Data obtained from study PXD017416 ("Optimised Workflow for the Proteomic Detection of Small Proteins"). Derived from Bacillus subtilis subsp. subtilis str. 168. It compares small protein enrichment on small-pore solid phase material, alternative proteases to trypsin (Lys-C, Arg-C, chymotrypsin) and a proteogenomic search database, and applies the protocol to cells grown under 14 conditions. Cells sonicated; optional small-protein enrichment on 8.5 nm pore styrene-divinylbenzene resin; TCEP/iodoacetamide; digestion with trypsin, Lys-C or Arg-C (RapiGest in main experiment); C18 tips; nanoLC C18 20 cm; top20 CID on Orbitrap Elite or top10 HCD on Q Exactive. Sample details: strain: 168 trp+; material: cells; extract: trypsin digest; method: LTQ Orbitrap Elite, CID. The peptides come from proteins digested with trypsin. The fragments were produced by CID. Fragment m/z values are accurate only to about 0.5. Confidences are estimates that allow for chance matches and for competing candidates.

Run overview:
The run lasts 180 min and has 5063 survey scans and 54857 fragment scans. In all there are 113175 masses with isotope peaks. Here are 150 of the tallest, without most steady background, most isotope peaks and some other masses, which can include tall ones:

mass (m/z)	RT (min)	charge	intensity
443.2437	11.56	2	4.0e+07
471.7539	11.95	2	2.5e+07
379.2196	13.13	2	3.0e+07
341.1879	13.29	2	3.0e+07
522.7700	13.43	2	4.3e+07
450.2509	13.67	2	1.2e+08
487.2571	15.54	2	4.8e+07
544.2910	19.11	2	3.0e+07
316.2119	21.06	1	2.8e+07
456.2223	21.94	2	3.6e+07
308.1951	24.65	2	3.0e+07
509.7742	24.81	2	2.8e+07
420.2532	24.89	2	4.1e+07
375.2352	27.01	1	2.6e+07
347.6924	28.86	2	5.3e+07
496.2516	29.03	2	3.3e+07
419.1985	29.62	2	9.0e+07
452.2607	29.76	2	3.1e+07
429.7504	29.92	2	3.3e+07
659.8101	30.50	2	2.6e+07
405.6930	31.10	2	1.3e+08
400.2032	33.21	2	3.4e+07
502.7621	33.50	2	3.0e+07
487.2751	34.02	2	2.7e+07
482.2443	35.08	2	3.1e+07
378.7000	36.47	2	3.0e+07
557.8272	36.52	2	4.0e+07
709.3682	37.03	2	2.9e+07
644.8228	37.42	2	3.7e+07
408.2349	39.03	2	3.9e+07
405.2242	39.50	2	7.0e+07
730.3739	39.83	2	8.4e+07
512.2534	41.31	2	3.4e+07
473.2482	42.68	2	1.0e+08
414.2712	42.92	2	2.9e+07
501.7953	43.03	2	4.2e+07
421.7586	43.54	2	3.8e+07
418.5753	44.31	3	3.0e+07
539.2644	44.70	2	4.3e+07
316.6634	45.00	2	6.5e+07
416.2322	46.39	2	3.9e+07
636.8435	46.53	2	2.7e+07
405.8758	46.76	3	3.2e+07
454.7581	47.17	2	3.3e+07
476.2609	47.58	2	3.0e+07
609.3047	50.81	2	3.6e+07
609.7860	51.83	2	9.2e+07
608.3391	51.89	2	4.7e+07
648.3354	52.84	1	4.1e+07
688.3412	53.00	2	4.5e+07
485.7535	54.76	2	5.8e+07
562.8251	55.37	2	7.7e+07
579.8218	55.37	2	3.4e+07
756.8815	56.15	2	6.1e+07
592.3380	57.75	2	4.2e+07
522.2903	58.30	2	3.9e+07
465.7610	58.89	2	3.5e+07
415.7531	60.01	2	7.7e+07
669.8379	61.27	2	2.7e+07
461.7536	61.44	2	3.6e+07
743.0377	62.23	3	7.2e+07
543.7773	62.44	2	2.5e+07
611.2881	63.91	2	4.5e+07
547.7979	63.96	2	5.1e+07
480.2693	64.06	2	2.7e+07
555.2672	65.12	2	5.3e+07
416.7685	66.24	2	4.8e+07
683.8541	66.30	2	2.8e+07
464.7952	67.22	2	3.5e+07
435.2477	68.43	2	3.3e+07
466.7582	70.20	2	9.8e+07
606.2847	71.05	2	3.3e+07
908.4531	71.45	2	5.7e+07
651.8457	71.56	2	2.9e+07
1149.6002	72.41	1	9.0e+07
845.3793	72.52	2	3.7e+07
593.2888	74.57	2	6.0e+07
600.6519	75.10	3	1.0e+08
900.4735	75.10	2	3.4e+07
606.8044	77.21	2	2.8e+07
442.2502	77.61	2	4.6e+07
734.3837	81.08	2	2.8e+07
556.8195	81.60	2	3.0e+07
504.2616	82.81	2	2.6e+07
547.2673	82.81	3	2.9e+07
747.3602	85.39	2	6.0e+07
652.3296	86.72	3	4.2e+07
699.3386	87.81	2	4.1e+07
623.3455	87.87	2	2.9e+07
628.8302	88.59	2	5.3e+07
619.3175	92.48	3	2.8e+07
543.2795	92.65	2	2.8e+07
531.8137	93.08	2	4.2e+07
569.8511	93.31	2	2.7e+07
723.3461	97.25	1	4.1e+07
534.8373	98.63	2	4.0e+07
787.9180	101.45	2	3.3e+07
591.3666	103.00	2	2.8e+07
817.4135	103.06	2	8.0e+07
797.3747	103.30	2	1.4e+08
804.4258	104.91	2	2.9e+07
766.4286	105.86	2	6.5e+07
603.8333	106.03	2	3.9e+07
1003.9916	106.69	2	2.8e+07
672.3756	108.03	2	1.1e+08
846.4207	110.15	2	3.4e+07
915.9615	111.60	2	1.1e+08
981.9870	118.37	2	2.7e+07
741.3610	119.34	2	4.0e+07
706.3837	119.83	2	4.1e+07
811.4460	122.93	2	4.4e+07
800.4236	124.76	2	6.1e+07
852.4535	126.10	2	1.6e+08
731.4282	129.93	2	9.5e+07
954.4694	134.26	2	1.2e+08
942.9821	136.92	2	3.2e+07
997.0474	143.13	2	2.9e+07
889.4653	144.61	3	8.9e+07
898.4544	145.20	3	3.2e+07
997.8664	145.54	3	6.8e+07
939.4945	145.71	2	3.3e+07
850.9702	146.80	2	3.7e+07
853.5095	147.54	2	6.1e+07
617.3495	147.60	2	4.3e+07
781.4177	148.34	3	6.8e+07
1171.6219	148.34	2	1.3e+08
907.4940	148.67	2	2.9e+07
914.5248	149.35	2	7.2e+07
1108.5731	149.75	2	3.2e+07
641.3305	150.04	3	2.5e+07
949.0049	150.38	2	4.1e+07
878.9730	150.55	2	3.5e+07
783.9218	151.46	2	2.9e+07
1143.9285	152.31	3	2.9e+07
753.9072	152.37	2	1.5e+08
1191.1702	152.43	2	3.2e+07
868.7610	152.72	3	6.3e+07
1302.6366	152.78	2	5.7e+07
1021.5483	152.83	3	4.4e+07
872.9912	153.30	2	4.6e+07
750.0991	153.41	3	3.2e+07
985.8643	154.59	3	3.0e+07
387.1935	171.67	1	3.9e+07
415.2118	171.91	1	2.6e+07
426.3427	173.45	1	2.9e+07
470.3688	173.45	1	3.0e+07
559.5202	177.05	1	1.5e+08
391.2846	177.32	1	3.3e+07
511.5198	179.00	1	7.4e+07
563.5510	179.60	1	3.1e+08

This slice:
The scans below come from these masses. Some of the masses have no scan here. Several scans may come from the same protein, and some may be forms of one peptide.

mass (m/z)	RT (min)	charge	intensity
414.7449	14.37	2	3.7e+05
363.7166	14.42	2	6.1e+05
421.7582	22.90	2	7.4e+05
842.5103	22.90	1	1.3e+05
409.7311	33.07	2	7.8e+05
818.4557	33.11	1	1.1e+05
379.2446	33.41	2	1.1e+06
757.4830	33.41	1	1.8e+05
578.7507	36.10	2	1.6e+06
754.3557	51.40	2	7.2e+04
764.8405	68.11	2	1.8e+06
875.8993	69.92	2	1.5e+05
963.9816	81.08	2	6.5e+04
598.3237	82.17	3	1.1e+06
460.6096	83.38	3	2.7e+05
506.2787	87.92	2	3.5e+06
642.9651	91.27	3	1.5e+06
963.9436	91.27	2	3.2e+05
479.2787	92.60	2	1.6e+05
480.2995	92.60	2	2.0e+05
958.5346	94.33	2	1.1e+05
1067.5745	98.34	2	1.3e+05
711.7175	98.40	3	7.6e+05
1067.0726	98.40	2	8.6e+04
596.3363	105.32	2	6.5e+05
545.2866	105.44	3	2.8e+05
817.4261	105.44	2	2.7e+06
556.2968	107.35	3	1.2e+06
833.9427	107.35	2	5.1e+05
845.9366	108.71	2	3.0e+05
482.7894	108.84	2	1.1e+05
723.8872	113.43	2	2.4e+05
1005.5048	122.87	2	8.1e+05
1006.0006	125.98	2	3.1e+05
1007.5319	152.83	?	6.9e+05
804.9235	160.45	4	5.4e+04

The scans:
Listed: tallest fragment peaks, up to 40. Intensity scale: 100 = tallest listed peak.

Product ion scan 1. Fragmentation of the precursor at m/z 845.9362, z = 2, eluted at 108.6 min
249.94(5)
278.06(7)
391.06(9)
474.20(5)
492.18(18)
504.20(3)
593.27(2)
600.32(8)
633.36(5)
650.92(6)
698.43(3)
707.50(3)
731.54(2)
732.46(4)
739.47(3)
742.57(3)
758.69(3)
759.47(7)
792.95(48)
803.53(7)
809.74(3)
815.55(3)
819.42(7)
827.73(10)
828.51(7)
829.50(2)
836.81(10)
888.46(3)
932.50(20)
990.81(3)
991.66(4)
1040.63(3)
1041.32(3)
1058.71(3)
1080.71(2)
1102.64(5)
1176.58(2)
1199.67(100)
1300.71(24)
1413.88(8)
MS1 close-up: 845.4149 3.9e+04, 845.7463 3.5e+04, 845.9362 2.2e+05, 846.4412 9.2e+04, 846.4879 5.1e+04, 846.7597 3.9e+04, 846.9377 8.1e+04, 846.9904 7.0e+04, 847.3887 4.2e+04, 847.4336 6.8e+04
Candidates:
- [Carbamidomethyl]-GYLTPGIEAVEETVR (0.70)
- other (0.30)
Labelled peaks:
  278.06 b(2)
  391.06 b(3)
  474.20 b(4)-H2O
  492.18 b(4)
  504.20 y(4)
  600.32 y(11) 2+
  633.36 y(5)
  650.92 y(12) 2+
  698.43 y(13)-H2O 2+
  707.50 y(13) 2+
  731.54 a(7)
  732.46 y(6)
  759.47 b(7)
  803.53 y(7)
  836.81 prec-H2O 2+
  888.46 b(8)
  932.50 y(8)
  1040.63 b(10)-H2O
  1058.71 b(10)
  1102.64 y(10)
  1199.67 y(11)
  1300.71 y(12)
  1413.88 y(13)

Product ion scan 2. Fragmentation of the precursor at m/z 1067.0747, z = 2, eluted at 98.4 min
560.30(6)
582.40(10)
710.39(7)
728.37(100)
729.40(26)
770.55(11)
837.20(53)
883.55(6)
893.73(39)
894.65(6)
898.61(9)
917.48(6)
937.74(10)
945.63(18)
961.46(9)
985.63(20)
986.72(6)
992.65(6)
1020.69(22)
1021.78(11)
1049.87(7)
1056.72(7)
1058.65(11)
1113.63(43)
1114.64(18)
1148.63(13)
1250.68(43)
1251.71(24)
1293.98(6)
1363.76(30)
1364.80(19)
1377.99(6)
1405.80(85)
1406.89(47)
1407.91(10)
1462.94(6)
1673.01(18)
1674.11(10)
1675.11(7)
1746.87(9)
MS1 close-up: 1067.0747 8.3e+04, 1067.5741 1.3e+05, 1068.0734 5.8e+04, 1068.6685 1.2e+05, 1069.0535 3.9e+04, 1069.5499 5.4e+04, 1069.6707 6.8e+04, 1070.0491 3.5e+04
Candidates:
- MTDIPLVLHGASGIPQDQIK (0.99)
Labelled peaks:
  710.39 y(6)-H2O
  728.37 y(6)
  729.40 y(6) 13C
  770.55 b(7)
  837.20 y(16) 2+
  883.55 b(8)
  893.73 y(17) 2+
  898.61 y(8)
  937.74 b(18) 2+
  985.63 y(9)
  986.72 y(9) 13C
  1020.69 b(9)
  1021.78 b(9) 13C
  1056.72 y(10)
  1113.63 y(11)
  1114.64 y(11) 13C
  1148.63 b(11)
  1250.68 y(12)
  1251.71 y(12) 13C
  1363.76 y(13)
  1364.80 y(13) 13C
  1405.80 b(14)
  1406.89 b(14) 13C
  1462.94 y(14)
  1673.01 y(16)
  1674.11 y(16) 13C

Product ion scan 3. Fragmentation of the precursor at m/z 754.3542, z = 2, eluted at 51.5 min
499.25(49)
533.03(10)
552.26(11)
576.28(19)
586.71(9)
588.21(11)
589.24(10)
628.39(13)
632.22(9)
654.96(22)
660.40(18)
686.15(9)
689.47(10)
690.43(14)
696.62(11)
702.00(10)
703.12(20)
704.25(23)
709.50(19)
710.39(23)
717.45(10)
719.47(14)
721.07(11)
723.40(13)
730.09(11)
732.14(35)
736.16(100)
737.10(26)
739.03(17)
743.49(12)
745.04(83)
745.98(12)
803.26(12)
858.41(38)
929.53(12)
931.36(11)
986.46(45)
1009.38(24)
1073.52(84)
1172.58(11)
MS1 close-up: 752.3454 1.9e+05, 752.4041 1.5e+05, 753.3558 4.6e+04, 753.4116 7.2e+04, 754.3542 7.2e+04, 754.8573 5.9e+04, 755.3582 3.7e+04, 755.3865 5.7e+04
Candidates:
- TSFVSGADDEPVQR (0.99)
Labelled peaks:
  499.25 y(4)
  628.39 y(5)
  660.40 y(12) 2+
  743.49 y(6)
  745.04 prec-H2O 2+
  858.41 y(7)
  929.53 y(8)
  986.46 y(9)
  1009.38 b(10)
  1073.52 y(10)
  1172.58 y(11)

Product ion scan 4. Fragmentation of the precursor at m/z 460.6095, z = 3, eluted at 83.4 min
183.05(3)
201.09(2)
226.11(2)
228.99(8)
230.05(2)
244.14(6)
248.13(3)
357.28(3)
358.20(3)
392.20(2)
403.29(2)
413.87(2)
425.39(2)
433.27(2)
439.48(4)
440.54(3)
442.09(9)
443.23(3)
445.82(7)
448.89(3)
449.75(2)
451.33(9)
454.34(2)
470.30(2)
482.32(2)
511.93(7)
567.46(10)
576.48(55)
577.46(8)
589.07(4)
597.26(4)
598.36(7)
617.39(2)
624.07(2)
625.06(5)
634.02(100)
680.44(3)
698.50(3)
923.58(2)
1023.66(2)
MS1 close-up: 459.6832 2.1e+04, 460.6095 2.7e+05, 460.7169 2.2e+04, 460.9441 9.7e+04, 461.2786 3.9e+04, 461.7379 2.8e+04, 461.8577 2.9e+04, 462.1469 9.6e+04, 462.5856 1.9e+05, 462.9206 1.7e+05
Candidates:
- IDEVPKDILIPK (0.99)
Labelled peaks:
  244.14 y(2)
  357.28 y(3)
  358.20 b(3)
  470.30 y(4)
  511.93 y(9) 2+
  567.46 y(10)-H2O 2+
  576.48 y(10) 2+
  634.02 y(11) 2+
  680.44 y(6)-H2O
  698.50 y(6)
  923.58 y(8)
  1023.66 b(9)

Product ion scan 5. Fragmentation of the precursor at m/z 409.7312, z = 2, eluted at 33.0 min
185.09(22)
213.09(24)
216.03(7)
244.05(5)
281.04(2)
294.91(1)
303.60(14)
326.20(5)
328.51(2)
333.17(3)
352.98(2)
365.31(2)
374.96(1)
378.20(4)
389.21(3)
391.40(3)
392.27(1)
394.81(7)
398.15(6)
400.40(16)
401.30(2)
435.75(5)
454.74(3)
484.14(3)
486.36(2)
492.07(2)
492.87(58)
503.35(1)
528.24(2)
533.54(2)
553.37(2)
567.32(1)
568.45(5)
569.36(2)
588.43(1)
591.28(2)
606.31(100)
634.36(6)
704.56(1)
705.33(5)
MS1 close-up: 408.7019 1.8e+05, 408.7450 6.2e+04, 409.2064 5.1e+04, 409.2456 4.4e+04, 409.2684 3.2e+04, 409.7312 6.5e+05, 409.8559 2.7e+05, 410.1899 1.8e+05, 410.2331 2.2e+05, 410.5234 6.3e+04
Candidates:
- IVLC[Carbamidomethyl]TGR (0.98)
Labelled peaks:
  185.09 a(2)
  213.09 b(2)
  303.60 y(5) 2+
  326.20 b(3)
  333.17 y(3)
  400.40 prec-H2O 2+
  606.31 y(5)
  705.33 y(6)

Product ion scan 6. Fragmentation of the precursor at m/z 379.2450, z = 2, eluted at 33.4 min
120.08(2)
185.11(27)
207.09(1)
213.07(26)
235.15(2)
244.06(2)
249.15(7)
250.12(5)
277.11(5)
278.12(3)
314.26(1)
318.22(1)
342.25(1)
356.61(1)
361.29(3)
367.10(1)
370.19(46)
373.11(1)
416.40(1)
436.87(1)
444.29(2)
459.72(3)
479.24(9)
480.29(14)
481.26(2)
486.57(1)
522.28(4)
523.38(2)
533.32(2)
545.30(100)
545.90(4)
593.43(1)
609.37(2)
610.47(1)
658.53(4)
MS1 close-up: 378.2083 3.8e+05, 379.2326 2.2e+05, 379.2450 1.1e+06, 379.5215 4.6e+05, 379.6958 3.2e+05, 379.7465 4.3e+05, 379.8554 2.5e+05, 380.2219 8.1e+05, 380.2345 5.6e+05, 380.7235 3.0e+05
Candidates:
- VITSIPK (0.90)
Labelled peaks:
  185.11 a(2)
  213.07 b(2)
  244.06 y(2)
  370.19 prec-H2O 2+
  444.29 y(4)
  545.30 y(5)
  658.53 y(6)

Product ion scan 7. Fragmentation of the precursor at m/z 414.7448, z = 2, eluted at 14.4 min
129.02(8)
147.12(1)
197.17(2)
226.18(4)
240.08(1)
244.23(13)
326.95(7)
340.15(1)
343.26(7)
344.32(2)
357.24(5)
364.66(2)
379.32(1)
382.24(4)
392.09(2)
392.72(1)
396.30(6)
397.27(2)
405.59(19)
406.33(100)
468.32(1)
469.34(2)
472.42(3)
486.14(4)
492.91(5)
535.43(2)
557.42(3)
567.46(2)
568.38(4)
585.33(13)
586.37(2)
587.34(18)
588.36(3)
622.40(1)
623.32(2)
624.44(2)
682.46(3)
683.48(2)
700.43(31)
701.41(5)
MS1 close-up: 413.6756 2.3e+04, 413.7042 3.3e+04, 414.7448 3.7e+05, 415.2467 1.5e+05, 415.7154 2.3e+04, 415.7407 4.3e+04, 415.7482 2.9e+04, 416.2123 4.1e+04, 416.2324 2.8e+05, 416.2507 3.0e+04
Candidates:
- KIDEVPK (0.99)
Labelled peaks:
  147.12 y(1)
  226.18 y(2)-H2O
  244.23 y(2)
  343.26 y(3)
  357.24 b(3)
  405.59 prec-H2O 2+
  468.32 b(4)-H2O
  472.42 y(4)
  557.42 a(5)
  567.46 b(5)-H2O
  568.38 b(5)-NH3
  585.33 b(5)
  586.37 b(5) 13C
  587.34 y(5)
  588.36 y(5) 13C
  700.43 y(6)
  701.41 y(6) 13C

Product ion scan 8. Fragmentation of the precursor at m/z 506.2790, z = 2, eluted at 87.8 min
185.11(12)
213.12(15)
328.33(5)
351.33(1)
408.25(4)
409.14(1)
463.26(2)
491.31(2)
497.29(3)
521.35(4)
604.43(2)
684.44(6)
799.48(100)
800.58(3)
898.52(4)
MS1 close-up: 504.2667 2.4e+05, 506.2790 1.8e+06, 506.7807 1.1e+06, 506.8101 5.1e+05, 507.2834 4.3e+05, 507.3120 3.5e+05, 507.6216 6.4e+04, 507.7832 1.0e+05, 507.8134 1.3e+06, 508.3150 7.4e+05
Candidates:
- LVDYLGGFK (0.99)
Labelled peaks:
  185.11 a(2)
  213.12 b(2)
  328.33 b(3)
  351.33 y(3)
  408.25 y(4)
  409.14 y(4) 13C
  463.26 a(4)
  491.31 b(4)
  497.29 prec-H2O 2+
  521.35 y(5)
  604.43 b(5)
  684.44 y(6)
  799.48 y(7)
  800.58 y(7) 13C
  898.52 y(8)

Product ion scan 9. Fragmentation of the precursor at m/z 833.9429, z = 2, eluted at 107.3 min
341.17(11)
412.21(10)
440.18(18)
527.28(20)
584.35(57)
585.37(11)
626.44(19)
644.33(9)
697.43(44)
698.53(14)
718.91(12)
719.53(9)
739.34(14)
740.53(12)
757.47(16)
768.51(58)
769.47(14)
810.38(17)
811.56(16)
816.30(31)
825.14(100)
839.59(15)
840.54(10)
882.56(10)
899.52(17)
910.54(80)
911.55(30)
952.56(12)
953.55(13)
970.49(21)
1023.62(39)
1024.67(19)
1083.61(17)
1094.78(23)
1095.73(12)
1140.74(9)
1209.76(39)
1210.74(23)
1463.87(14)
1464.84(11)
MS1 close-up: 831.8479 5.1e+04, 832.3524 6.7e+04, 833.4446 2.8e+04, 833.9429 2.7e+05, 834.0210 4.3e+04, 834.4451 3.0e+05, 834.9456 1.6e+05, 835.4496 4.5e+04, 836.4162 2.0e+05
Candidates:
- ETNIDALAAALGSVHGK (0.99)
Labelled peaks:
  341.17 y(3)
  440.18 b(4)-H2O or y(4)
  527.28 y(5)
  584.35 y(6)
  585.37 y(6) 13C
  626.44 b(6)-H2O
  644.33 b(6)
  697.43 y(7)
  698.53 y(7) 13C
  718.91 y(15) 2+
  739.34 b(7)-H2O
  757.47 b(7)
  768.51 y(8)
  810.38 b(8)-H2O
  825.14 prec-H2O 2+
  839.59 y(9)
  840.54 y(9) 13C
  899.52 b(9)
  910.54 y(10)
  911.55 y(10) 13C
  952.56 b(10)-H2O
  953.55 b(10)-NH3
  970.49 b(10)
  1023.62 y(11)
  1024.67 y(11) 13C
  1083.61 b(11)
  1094.78 y(12)
  1095.73 y(12) 13C
  1140.74 b(12)
  1209.76 y(13)
  1210.74 y(13) 13C
  1463.87 b(15)
  1464.84 b(15) 13C

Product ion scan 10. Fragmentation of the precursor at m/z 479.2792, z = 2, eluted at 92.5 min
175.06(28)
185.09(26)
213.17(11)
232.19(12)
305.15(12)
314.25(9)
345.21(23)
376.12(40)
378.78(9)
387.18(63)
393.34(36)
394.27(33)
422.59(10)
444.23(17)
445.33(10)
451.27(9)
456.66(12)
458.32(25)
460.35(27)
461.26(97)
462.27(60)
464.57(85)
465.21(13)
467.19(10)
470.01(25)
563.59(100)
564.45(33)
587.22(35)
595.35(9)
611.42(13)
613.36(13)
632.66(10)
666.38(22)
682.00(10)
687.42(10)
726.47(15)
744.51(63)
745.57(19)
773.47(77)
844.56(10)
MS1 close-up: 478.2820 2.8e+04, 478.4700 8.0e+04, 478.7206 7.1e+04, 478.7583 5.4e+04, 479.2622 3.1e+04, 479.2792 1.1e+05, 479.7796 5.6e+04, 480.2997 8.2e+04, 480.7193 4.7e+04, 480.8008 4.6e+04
Candidates:
- IAWELIGR (0.99)
Labelled peaks:
  175.06 y(1)
  185.09 b(2)
  232.19 y(2)
  345.21 y(3)
  387.18 y(6) 2+
  458.32 y(4)
  587.22 y(5)
  595.35 b(5)-H2O
  613.36 b(5)
  726.47 b(6)
  773.47 y(6)
  844.56 y(7)

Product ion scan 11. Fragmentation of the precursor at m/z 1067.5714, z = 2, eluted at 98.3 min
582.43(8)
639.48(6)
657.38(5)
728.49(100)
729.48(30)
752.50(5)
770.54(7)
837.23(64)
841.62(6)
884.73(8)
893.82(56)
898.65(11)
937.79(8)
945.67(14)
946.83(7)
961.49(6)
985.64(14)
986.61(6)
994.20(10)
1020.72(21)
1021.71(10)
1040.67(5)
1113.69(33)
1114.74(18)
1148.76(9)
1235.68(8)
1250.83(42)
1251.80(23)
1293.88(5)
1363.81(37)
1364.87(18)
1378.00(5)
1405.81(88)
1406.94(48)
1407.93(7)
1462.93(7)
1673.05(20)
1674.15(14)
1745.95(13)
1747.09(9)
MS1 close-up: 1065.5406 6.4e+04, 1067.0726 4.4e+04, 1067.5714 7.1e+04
Candidates:
- MTDIPLVLHGASGIPQDQIK picked at isotope +1 (0.99)
Labelled peaks:
  728.49 y(6)
  729.48 y(6) 13C
  752.50 b(7)-H2O
  770.54 b(7)
  837.23 y(16) 2+
  841.62 y(7)
  884.73 y(17)-H2O 2+
  893.82 y(17) 2+
  898.65 y(8)
  937.79 b(18) 2+
  985.64 y(9)
  986.61 y(9) 13C
  994.20 b(19) 2+
  1020.72 b(9)
  1021.71 b(9) 13C
  1113.69 y(11)
  1114.74 y(11) 13C
  1148.76 b(11)
  1235.68 b(12)
  1250.83 y(12)
  1251.80 y(12) 13C
  1363.81 y(13)
  1364.87 y(13) 13C
  1405.81 b(14)
  1406.94 b(14) 13C
  1462.93 y(14)
  1673.05 y(16)
  1674.15 y(16) 13C
  1745.95 b(17)
  1747.09 b(17) 13C

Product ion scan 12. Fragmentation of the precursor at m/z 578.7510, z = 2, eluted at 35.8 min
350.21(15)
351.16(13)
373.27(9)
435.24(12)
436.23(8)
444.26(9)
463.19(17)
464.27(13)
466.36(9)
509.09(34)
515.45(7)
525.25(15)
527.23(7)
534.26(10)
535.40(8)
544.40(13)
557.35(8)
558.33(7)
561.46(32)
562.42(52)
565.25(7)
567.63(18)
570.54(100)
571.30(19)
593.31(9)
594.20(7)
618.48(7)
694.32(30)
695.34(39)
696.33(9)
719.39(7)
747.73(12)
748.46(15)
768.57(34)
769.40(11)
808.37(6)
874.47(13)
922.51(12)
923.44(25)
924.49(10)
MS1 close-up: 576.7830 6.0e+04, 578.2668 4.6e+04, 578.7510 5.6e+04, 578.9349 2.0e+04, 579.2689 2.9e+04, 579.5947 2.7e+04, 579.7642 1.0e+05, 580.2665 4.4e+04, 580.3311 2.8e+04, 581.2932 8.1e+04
Candidates:
- YADITEC[Carbamidomethyl]ER (0.99)
Labelled peaks:
  350.21 b(3)
  435.24 a(4)
  463.19 b(4)
  464.27 y(3)
  593.31 y(4)
  694.32 y(5)
  922.51 y(7)

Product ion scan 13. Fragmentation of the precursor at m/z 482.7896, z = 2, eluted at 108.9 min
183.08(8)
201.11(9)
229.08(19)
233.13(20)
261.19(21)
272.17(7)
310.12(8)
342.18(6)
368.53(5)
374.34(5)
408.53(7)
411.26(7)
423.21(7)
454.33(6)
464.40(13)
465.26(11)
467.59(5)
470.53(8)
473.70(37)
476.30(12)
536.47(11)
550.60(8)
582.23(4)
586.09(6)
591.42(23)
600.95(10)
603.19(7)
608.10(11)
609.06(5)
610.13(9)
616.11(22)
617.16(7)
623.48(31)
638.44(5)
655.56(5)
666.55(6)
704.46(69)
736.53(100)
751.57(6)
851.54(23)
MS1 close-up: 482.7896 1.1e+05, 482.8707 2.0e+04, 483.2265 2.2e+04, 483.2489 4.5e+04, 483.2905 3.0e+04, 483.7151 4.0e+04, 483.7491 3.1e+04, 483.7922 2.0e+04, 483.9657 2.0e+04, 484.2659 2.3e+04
Candidates:
- LDLSLLYK (0.99)
Labelled peaks:
  201.11 a(2)
  229.08 b(2)
  310.12 y(2)
  342.18 b(3)
  411.26 b(4)-H2O
  423.21 y(3)
  473.70 prec-H2O 2+
  536.47 y(4)
  623.48 y(5)
  655.56 b(6)
  736.53 y(6)
  851.54 y(7)

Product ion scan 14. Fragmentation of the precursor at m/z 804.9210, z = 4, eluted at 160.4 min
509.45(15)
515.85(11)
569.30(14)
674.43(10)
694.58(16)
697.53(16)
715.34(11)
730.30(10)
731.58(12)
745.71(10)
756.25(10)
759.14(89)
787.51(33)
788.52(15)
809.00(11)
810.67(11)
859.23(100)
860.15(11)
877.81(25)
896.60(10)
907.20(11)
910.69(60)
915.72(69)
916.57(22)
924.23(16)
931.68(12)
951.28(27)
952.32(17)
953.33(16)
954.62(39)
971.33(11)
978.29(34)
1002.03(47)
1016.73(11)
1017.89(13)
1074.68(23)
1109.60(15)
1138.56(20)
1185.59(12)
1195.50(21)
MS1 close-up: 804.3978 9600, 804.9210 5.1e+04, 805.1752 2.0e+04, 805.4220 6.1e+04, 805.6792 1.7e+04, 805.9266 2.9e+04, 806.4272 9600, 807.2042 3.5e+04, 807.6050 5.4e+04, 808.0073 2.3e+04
Candidates:
- TIAAMVGALIEDMAITVPVVLHLDHGSSAER (0.90)
Labelled peaks:
  569.30 b(6)-H2O
  715.34 b(8)
  759.14 y(14) 2+
  859.23 y(16) 2+
  910.69 y(26) 3+
  915.72 y(17) 2+
  951.28 y(18) 2+
  971.33 y(9)
  978.29 y(28) 3+
  1016.73 y(19) 2+
  1138.56 y(21) 2+
  1185.59 b(12)
  1195.50 y(22) 2+

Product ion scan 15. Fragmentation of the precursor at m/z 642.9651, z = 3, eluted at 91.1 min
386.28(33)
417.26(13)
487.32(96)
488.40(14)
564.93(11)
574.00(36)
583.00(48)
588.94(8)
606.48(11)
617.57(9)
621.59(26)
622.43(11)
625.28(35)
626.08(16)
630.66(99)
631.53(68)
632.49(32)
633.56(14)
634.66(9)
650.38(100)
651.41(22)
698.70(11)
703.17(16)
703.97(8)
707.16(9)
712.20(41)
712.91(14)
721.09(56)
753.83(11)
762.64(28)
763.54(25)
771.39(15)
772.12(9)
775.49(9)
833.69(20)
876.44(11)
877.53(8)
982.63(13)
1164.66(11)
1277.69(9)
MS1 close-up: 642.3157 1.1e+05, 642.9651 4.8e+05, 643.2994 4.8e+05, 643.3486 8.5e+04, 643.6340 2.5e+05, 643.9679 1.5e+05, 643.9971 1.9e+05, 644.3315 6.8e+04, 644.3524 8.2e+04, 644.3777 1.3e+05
Candidates:
- TPMHFFDSSNLYTPNR (0.90)
Labelled peaks:
  386.28 y(3)
  487.32 y(4)
  488.40 y(4) 13C
  574.00 b(10)-H2O 2+
  583.00 b(10) 2+
  650.38 y(5)
  651.41 y(5) 13C
  721.09 b(12) 2+
  762.64 b(13)-H2O 2+
  771.39 b(13) 2+
  876.44 b(7)
  1164.66 b(10)
  1277.69 b(11)

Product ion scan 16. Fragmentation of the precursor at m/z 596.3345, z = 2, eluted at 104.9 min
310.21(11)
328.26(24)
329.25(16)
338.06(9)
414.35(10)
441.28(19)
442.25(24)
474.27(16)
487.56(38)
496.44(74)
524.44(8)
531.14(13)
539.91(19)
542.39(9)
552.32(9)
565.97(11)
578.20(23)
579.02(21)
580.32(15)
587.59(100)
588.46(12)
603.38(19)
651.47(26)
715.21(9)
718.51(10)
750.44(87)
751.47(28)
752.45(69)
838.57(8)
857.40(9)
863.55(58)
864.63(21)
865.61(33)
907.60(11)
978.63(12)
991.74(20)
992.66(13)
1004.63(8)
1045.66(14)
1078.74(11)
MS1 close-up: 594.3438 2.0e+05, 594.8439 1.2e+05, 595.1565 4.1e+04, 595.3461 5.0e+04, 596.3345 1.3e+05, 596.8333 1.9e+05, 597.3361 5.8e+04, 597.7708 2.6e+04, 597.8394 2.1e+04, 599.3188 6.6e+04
Candidates:
- LSQLFEDVLK (0.99)
Labelled peaks:
  329.25 b(3)
  414.35 a(4)
  442.25 b(4)
  474.27 y(4)
  487.56 y(8)-H2O 2+
  496.44 y(8) 2+
  539.91 y(9) 2+
  587.59 prec-H2O 2+
  603.38 y(5)
  718.51 b(6)
  750.44 y(6)
  751.47 y(6) 13C
  863.55 y(7)
  864.63 y(7) 13C
  991.74 y(8)
  992.66 y(8) 13C
  1045.66 b(9)
  1078.74 y(9)

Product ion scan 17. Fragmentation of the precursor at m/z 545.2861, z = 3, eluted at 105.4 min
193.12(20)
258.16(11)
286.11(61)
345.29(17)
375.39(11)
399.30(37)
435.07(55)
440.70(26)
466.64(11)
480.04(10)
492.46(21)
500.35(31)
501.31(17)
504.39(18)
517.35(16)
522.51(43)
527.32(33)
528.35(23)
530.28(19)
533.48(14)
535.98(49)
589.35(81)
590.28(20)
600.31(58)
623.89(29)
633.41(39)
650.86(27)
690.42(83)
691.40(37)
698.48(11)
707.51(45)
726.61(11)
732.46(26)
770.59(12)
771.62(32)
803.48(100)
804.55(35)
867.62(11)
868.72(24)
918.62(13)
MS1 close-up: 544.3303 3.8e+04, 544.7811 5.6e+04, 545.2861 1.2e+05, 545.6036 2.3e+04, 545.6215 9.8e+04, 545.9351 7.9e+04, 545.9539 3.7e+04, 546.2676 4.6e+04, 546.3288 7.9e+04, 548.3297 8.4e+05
Candidates:
- GYLTPGIEAVEETVR (0.99)
Labelled peaks:
  193.12 a(2)
  375.39 y(3)
  466.64 y(8) 2+
  492.46 b(10)-H2O 2+
  504.39 y(4)
  589.35 b(6)
  590.28 b(6) 13C
  600.31 y(11) 2+
  633.41 y(5)
  650.86 y(12) 2+
  698.48 y(13)-H2O 2+
  707.51 y(13) 2+
  732.46 y(6)
  803.48 y(7)
  804.55 y(7) 13C

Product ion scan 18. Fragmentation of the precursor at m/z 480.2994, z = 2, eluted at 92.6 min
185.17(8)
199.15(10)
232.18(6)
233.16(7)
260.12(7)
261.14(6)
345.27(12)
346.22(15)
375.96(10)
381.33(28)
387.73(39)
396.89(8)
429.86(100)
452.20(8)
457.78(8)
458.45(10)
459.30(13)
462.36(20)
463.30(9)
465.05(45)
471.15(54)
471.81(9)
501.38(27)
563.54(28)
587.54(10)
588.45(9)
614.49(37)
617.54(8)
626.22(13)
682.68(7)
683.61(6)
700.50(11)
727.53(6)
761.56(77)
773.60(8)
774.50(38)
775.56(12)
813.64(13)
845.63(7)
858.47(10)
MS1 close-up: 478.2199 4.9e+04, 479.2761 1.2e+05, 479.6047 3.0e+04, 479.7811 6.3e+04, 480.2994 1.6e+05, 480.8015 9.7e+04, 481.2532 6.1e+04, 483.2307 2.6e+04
Candidates:
- TPFLQLIK (0.99)
Labelled peaks:
  199.15 b(2)
  260.12 y(2)
  346.22 b(3)
  381.33 y(6) 2+
  429.86 y(7) 2+
  459.30 b(4)
  471.15 prec-H2O 2+
  501.38 y(4)
  614.49 y(5)
  700.50 b(6)
  761.56 y(6)
  813.64 b(7)
  858.47 y(7)

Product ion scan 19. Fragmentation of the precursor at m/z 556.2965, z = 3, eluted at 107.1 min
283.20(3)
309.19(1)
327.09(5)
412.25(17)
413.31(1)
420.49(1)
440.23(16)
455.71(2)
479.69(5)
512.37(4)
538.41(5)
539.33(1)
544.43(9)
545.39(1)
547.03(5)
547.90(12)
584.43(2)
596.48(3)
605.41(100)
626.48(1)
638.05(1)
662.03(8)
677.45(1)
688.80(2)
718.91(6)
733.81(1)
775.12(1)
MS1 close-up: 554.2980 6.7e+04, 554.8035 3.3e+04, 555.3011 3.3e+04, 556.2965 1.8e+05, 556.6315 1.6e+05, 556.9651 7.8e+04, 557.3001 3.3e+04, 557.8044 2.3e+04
Candidates:
- ETNIDALAAALGSVHGK (0.99)
Labelled peaks:
  327.09 b(3)-H2O
  440.23 y(4)
  479.69 y(15) 3+
  512.37 y(11) 2+
  547.90 y(12) 2+
  596.48 y(13)-H2O 2+
  605.41 y(13) 2+
  662.03 y(14) 2+
  718.91 y(15) 2+

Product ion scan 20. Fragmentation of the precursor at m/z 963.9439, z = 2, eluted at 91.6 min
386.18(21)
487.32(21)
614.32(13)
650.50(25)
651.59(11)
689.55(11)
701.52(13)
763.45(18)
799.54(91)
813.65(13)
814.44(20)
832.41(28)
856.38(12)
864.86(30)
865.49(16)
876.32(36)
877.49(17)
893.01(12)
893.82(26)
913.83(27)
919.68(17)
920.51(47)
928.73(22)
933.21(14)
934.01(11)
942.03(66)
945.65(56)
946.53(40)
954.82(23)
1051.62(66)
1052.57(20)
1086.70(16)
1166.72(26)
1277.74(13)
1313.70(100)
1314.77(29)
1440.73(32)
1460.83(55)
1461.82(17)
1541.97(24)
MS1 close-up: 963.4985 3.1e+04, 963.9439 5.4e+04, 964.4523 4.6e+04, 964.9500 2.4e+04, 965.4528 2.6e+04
The same neutral mass as scan 15, at another charge and at about the same time. Recurring here: scan 15's b(7), b(11), y(3), y(4) and y(5).
Candidates:
- TPMHFFDSSNLYTPNR (0.99)
Labelled peaks:
  386.18 y(3)
  487.32 y(4)
  614.32 b(5)
  650.50 y(5)
  651.59 y(5) 13C
  763.45 y(6)
  799.54 y(13) 2+
  864.86 y(14) 2+
  876.32 b(7)
  913.83 y(15) 2+
  954.82 prec-H2O 2+
  1051.62 y(9)
  1052.57 y(9) 13C
  1166.72 y(10)
  1277.74 b(11)
  1313.70 y(11)
  1314.77 y(11) 13C
  1440.73 b(12)
  1460.83 y(12)
  1461.82 y(12) 13C
  1541.97 b(13)

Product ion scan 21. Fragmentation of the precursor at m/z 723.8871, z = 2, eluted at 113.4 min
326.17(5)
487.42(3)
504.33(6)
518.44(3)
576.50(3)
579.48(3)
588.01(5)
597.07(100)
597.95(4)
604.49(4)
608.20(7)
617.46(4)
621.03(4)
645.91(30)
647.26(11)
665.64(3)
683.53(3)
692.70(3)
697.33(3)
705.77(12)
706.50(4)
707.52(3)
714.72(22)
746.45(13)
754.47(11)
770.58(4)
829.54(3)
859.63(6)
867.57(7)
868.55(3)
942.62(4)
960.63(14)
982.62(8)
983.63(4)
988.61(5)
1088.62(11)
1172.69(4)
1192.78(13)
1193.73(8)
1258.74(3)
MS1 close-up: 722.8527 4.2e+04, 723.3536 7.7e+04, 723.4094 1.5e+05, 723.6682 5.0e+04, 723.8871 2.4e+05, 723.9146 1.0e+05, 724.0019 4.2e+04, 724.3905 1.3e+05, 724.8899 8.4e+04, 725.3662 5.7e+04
Candidates:
- STGLQTLVEEIEK (0.99)
Labelled peaks:
  487.42 b(5)
  518.44 y(4)
  647.26 y(5)
  683.53 b(7)-H2O
  714.72 prec-H2O 2+
  746.45 y(6)
  859.63 y(7)
  942.62 y(8)-H2O
  960.63 y(8)
  1088.62 y(9)
  1258.74 y(11)

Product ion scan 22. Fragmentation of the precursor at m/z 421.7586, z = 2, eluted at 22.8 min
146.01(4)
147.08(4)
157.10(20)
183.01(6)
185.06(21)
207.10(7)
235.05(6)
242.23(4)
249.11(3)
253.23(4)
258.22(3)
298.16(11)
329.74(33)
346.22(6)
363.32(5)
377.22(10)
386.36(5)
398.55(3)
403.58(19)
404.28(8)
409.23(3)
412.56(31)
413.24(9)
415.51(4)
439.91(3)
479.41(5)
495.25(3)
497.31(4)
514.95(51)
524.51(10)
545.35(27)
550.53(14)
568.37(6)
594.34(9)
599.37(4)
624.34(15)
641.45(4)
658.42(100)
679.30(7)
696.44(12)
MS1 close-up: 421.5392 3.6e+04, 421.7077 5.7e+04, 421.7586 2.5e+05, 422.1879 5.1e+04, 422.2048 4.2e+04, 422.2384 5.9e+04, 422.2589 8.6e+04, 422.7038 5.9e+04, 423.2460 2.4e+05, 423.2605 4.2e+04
Candidates:
- AILQAAQK (0.99)
Labelled peaks:
  147.08 y(1)
  157.10 a(2)
  185.06 b(2)
  258.22 y(2)-NH3
  298.16 b(3)
  329.74 y(6) 2+
  346.22 y(3)
  386.36 y(7) 2+
  409.23 b(4)-NH3
  412.56 prec-H2O 2+
  479.41 b(5)-H2O
  497.31 b(5)
  545.35 y(5)
  568.37 b(6)
  641.45 y(6)-NH3
  658.42 y(6)
  696.44 b(7)

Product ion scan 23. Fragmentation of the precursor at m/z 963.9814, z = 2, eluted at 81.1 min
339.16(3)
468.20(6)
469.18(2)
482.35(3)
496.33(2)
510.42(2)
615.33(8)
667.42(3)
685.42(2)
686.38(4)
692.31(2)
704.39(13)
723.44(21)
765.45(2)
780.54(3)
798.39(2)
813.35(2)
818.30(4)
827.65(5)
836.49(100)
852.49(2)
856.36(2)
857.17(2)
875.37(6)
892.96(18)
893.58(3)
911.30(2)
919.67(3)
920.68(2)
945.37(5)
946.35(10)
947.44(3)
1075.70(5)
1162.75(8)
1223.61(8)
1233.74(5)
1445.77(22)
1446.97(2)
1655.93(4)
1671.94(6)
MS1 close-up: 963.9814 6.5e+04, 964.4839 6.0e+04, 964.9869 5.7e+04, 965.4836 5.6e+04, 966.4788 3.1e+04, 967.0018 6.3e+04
Candidates:
- AALPEPDASISGNPYTAPR (0.99)
Labelled peaks:
  482.35 b(5)
  686.38 y(6)-H2O
  704.39 y(6)
  723.44 y(14) 2+
  765.45 b(8)
  818.30 y(7)
  827.65 y(16)-H2O 2+
  836.49 y(16) 2+
  852.49 b(9)
  875.37 y(8)
  892.96 y(17) 2+
  919.67 y(18)-H2O 2+
  1075.70 y(10)
  1162.75 y(11)
  1223.61 b(13)
  1233.74 y(12)
  1445.77 y(14)
  1655.93 b(17)
  1671.94 y(16)

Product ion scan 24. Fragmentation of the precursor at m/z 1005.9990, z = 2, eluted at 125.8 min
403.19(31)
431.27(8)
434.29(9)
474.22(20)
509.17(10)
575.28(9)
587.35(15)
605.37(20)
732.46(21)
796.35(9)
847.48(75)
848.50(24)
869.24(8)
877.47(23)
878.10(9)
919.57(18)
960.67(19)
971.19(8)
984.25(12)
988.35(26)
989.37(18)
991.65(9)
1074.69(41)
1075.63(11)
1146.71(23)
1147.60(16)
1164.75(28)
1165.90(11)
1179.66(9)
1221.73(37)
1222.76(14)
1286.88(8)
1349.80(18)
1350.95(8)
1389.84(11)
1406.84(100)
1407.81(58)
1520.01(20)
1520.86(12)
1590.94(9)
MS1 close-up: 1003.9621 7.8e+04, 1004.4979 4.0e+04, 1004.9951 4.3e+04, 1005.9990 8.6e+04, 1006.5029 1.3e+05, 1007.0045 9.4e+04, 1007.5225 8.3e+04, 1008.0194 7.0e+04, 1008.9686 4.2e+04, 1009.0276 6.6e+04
Candidates:
- EQYAIGQFNIN[Deamidated]GLQWTK (0.98)
Labelled peaks:
  403.19 b(3)-H2O
  434.29 y(3)
  474.22 b(4)-H2O
  587.35 b(5)-H2O
  605.37 b(5)
  732.46 y(6)
  796.35 y(14) 2+
  847.48 y(7)
  848.50 y(7) 13C
  877.47 y(15) 2+
  919.57 b(8)-H2O
  960.67 y(8)
  1074.69 y(9)
  1075.63 y(9) 13C
  1146.71 b(10)-H2O
  1147.60 b(10)-H2O 13C
  1164.75 b(10)
  1165.90 b(10) 13C
  1221.73 y(10)
  1222.76 y(10) 13C
  1349.80 y(11)
  1350.95 y(11) 13C
  1389.84 y(12)-NH3
  1406.84 y(12)
  1407.81 y(12) 13C
  1520.01 y(13)
  1520.86 y(13) 13C
  1590.94 y(14)

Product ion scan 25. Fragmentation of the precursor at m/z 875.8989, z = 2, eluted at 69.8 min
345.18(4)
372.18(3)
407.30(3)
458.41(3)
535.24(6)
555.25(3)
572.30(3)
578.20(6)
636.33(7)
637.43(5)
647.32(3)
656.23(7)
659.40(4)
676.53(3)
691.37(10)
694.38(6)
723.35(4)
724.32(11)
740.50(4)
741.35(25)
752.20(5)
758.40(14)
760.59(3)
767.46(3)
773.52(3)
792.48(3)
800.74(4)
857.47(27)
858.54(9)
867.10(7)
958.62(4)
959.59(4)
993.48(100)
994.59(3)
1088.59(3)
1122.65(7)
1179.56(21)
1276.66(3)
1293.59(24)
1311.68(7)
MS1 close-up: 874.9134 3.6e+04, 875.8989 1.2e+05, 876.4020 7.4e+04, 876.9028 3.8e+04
Candidates:
- VMNINGEPEMTC[Carbamidomethyl]VTR (0.99)
Labelled peaks:
  345.18 b(3)
  458.41 b(4)
  535.24 y(4)
  555.25 b(5)-NH3
  572.30 b(5)
  636.33 y(5)
  647.32 y(11) 2+
  740.50 b(7)-H2O
  741.35 b(7)-NH3
  758.40 b(7)
  767.46 y(6)
  867.10 prec-H2O 2+
  993.48 y(8)
  994.59 y(8) 13C
  1122.65 y(9)
  1179.56 y(10)
  1276.66 y(11)-NH3
  1293.59 y(11)

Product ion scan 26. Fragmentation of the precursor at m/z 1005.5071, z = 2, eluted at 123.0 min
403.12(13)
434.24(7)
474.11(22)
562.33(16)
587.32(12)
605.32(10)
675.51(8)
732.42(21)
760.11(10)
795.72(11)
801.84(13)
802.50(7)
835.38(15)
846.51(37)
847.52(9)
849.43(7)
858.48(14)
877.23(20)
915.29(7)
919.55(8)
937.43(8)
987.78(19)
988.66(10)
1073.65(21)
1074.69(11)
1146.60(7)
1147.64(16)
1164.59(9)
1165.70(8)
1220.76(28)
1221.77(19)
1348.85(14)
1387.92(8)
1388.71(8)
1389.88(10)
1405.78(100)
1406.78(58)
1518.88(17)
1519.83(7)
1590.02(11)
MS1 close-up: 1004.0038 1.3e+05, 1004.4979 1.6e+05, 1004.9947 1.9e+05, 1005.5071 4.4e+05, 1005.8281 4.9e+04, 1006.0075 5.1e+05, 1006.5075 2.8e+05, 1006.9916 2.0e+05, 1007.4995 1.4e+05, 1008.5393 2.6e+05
Relative to scan 24, the neutral mass is about 0.98 Da lighter. Shared peaks include scan 24's b(5), b(10), y(3), y(6) and y(15) 2+.
Candidates:
- EQYAIGQFNINGLQWTK (0.99)
Labelled peaks:
  403.12 b(3)-H2O
  434.24 y(3)
  562.33 y(4)
  587.32 b(5)-H2O
  605.32 b(5)
  675.51 y(5)
  732.42 y(6)
  760.11 y(13) 2+
  795.72 y(14) 2+
  846.51 y(7)
  847.52 y(7) 13C
  877.23 y(15) 2+
  919.55 b(8)-H2O
  937.43 b(8)
  1073.65 y(9)
  1074.69 y(9) 13C
  1146.60 b(10)-H2O
  1147.64 b(10)-NH3
  1164.59 b(10)
  1165.70 b(10) 13C
  1220.76 y(10)
  1221.77 y(10) 13C
  1348.85 y(11)
  1405.78 y(12)
  1406.78 y(12) 13C
  1518.88 y(13)
  1519.83 y(13) 13C
  1590.02 y(14)

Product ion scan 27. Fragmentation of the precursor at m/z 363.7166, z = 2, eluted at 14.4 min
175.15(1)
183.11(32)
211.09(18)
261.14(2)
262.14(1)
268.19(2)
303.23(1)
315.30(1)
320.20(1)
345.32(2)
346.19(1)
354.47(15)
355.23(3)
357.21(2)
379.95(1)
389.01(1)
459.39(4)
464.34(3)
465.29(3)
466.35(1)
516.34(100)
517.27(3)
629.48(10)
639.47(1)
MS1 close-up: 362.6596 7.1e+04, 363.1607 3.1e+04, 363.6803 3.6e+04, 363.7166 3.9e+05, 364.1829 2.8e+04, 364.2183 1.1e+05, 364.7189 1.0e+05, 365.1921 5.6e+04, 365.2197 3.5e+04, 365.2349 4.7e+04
Candidates:
- PIGGVQR (0.99)
Labelled peaks:
  175.15 y(1)
  183.11 a(2)
  211.09 b(2)
  303.23 y(2)
  354.47 prec-H2O 2+
  459.39 y(4)
  516.34 y(5)
  517.27 y(5) 13C
  629.48 y(6)

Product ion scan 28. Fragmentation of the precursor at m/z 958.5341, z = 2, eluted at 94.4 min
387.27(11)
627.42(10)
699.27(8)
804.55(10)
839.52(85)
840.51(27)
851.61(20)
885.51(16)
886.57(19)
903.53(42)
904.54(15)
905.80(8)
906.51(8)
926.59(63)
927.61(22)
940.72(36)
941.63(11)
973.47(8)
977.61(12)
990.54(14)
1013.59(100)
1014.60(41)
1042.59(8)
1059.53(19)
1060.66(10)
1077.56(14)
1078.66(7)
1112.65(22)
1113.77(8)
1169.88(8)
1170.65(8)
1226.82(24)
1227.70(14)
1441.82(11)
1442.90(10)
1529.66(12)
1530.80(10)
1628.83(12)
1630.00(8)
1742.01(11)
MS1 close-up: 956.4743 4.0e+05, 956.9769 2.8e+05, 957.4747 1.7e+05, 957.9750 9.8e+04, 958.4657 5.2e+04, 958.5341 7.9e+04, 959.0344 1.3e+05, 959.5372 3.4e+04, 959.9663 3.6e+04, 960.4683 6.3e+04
Candidates:
- TIFISQNVSSPQQVVLR (0.99)
Labelled peaks:
  387.27 y(3)
  804.55 b(7)
  839.52 y(7)
  840.51 y(7) 13C
  851.61 y(15) 2+
  885.51 b(8)-H2O
  886.57 b(8)-NH3
  903.53 b(8)
  904.54 b(8) 13C
  926.59 y(8)
  927.61 y(8) 13C
  973.47 b(9)-NH3
  990.54 b(9)
  1013.59 y(9)
  1014.60 y(9) 13C
  1059.53 b(10)-H2O
  1060.66 b(10)-H2O 13C
  1077.56 b(10)
  1078.66 b(10) 13C
  1112.65 y(10)
  1113.77 y(10) 13C
  1226.82 y(11)
  1227.70 y(11) 13C
  1441.82 y(13)
  1442.90 y(13) 13C
  1628.83 b(15)
  1630.00 b(15) 13C
  1742.01 b(16)

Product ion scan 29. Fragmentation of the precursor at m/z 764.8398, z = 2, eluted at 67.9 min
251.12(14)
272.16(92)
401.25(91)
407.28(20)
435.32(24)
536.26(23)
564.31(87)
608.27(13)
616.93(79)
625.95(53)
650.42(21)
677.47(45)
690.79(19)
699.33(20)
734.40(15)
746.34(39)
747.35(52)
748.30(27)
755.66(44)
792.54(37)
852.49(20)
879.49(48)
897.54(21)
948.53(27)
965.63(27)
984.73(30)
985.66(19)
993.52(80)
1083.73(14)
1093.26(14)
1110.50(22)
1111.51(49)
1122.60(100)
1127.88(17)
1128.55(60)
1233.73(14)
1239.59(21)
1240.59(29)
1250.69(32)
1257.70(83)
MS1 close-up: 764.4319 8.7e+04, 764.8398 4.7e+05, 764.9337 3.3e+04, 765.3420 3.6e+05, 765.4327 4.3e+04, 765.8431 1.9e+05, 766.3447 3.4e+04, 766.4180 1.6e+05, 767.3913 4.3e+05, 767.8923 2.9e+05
Candidates:
- MFQENSDLYEPR (0.99)
Labelled peaks:
  251.12 a(2)
  272.16 y(2)
  401.25 y(3)
  407.28 b(3)
  536.26 b(4)
  564.31 y(4)
  625.95 y(10) 2+
  650.42 b(5)
  677.47 y(5)
  699.33 y(11) 2+
  755.66 prec-H2O 2+
  792.54 y(6)
  852.49 b(7)
  879.49 y(7)
  948.53 b(8)-NH3
  965.63 b(8)
  993.52 y(8)
  1110.50 b(9)-H2O
  1111.51 b(9)-NH3
  1122.60 y(9)
  1128.55 b(9)
  1239.59 b(10)-H2O
  1240.59 b(10)-NH3
  1250.69 y(10)
  1257.70 b(10)

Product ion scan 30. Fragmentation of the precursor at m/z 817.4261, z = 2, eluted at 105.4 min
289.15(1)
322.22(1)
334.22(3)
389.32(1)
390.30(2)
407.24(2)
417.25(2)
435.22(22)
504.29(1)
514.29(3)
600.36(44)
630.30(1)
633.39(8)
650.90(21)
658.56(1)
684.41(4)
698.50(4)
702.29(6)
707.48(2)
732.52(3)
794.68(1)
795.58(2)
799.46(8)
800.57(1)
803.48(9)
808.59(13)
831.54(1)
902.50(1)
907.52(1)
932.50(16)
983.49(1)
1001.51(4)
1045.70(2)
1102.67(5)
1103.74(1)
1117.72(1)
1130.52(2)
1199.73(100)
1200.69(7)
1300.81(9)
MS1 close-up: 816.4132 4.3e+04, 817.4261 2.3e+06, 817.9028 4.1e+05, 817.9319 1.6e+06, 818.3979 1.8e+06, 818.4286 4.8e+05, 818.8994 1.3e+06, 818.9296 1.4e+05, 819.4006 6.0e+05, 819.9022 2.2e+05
Same neutral mass as scan 17, at another charge and at about the same time. The peaks in common include scan 17's y(5), y(6), y(7), y(11) 2+, y(12) 2+ and y(13) 2+.
Candidates:
- GYLTPGIEAVEETVR (0.99)
Labelled peaks:
  334.22 b(3)
  417.25 b(4)-H2O
  435.22 b(4)
  514.29 b(5)-H2O
  600.36 y(11) 2+
  633.39 y(5)
  650.90 y(12) 2+
  684.41 b(7)-H2O
  698.50 y(13)-H2O 2+
  702.29 b(7)
  707.48 y(13) 2+
  732.52 y(6)
  803.48 y(7)
  808.59 prec-H2O 2+
  902.50 b(9)
  932.50 y(8)
  1001.51 b(10)
  1045.70 y(9)
  1199.73 y(11)
  1200.69 y(11) 13C
  1300.81 y(12)

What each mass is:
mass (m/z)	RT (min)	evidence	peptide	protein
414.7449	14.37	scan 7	KIDEVPK	yxeH
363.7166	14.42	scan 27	PIGGVQR	yxeH
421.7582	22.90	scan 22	AILQAAQK	iolJ
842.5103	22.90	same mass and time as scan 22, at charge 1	AILQAAQK	iolJ
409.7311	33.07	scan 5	IVLC[Carbamidomethyl]TGR	yxeH
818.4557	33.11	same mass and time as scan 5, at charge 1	IVLC[Carbamidomethyl]TGR	yxeH
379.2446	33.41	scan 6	VITSIPK	yxeH
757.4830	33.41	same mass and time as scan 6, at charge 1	VITSIPK	yxeH
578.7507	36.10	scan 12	YADITEC[Carbamidomethyl]ER	iolJ
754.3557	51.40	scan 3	TSFVSGADDEPVQR	ppsD
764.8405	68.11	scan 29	MFQENSDLYEPR	iolJ
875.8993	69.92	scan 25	VMNINGEPEMTC[Carbamidomethyl]VTR	cgoX
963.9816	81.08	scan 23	AALPEPDASISGNPYTAPR	ppsD
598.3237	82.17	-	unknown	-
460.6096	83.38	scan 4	IDEVPKDILIPK	yxeH
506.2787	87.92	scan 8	LVDYLGGFK	iolJ
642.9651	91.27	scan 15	TPMHFFDSSNLYTPNR	yxeH
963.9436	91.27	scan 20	TPMHFFDSSNLYTPNR	yxeH
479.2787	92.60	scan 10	IAWELIGR	ppsD
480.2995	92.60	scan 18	TPFLQLIK	ppsD
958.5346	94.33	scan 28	TIFISQNVSSPQQVVLR	ppsD
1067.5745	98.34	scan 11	MTDIPLVLHGASGIPQDQIK picked at isotope +1	iolJ
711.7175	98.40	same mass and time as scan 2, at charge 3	MTDIPLVLHGASGIPQDQIK	iolJ
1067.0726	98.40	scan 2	MTDIPLVLHGASGIPQDQIK	iolJ
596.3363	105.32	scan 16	LSQLFEDVLK	ppsD
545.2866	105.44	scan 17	GYLTPGIEAVEETVR	iolJ
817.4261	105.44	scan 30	GYLTPGIEAVEETVR	iolJ
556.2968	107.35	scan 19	ETNIDALAAALGSVHGK	iolJ
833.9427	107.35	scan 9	ETNIDALAAALGSVHGK	iolJ
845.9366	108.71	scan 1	[Carbamidomethyl]-GYLTPGIEAVEETVR (uncertain)	iolJ, if the peptide is right
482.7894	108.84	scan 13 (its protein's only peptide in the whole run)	LDLSLLYK	yprB (rests on one peptide)
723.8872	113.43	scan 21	STGLQTLVEEIEK	cgoX
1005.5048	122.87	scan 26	EQYAIGQFNINGLQWTK	iolJ
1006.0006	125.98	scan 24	EQYAIGQFNIN[Deamidated]GLQWTK	iolJ
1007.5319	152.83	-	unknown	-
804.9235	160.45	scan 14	TIAAMVGALIEDMAITVPVVLHLDHGSSAER	iolJ

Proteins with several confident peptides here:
- Scans 2, 8, 9, 11, 12, 14, 17, 19, 22, 24, 26, 29 and 30: 9 peptides of 6-phospho-5-dehydro-2-deoxy-D-gluconate aldolase (iolJ, P42420). These scans cover residues 16-40, 53-92, 154-162, 166-182, 200-219 and 246-272 of its 290 residues. Scan 1 may belong here too.
- Scans 3, 10, 16, 18, 23 and 28: 6 peptides of Plipastatin synthase subunit D (ppsD, P94459). These scans cover residues 66-82, 308-315, 950-968, 975-984, 1111-1124 and 1532-1539 of its 3603 residues.
- Scans 4, 5, 6, 7, 15, 20 and 27: 6 peptides of Putative phosphatase YxeH (yxeH, P54947). These scans cover residues 38-51, 104-119, 140-152 and 165-171 of its 270 residues.
- Scans 21 and 25: 2 peptides of Coproporphyrinogen III oxidase (cgoX, P32397). These scans cover residues 231-243 and 394-408 of its 470 residues.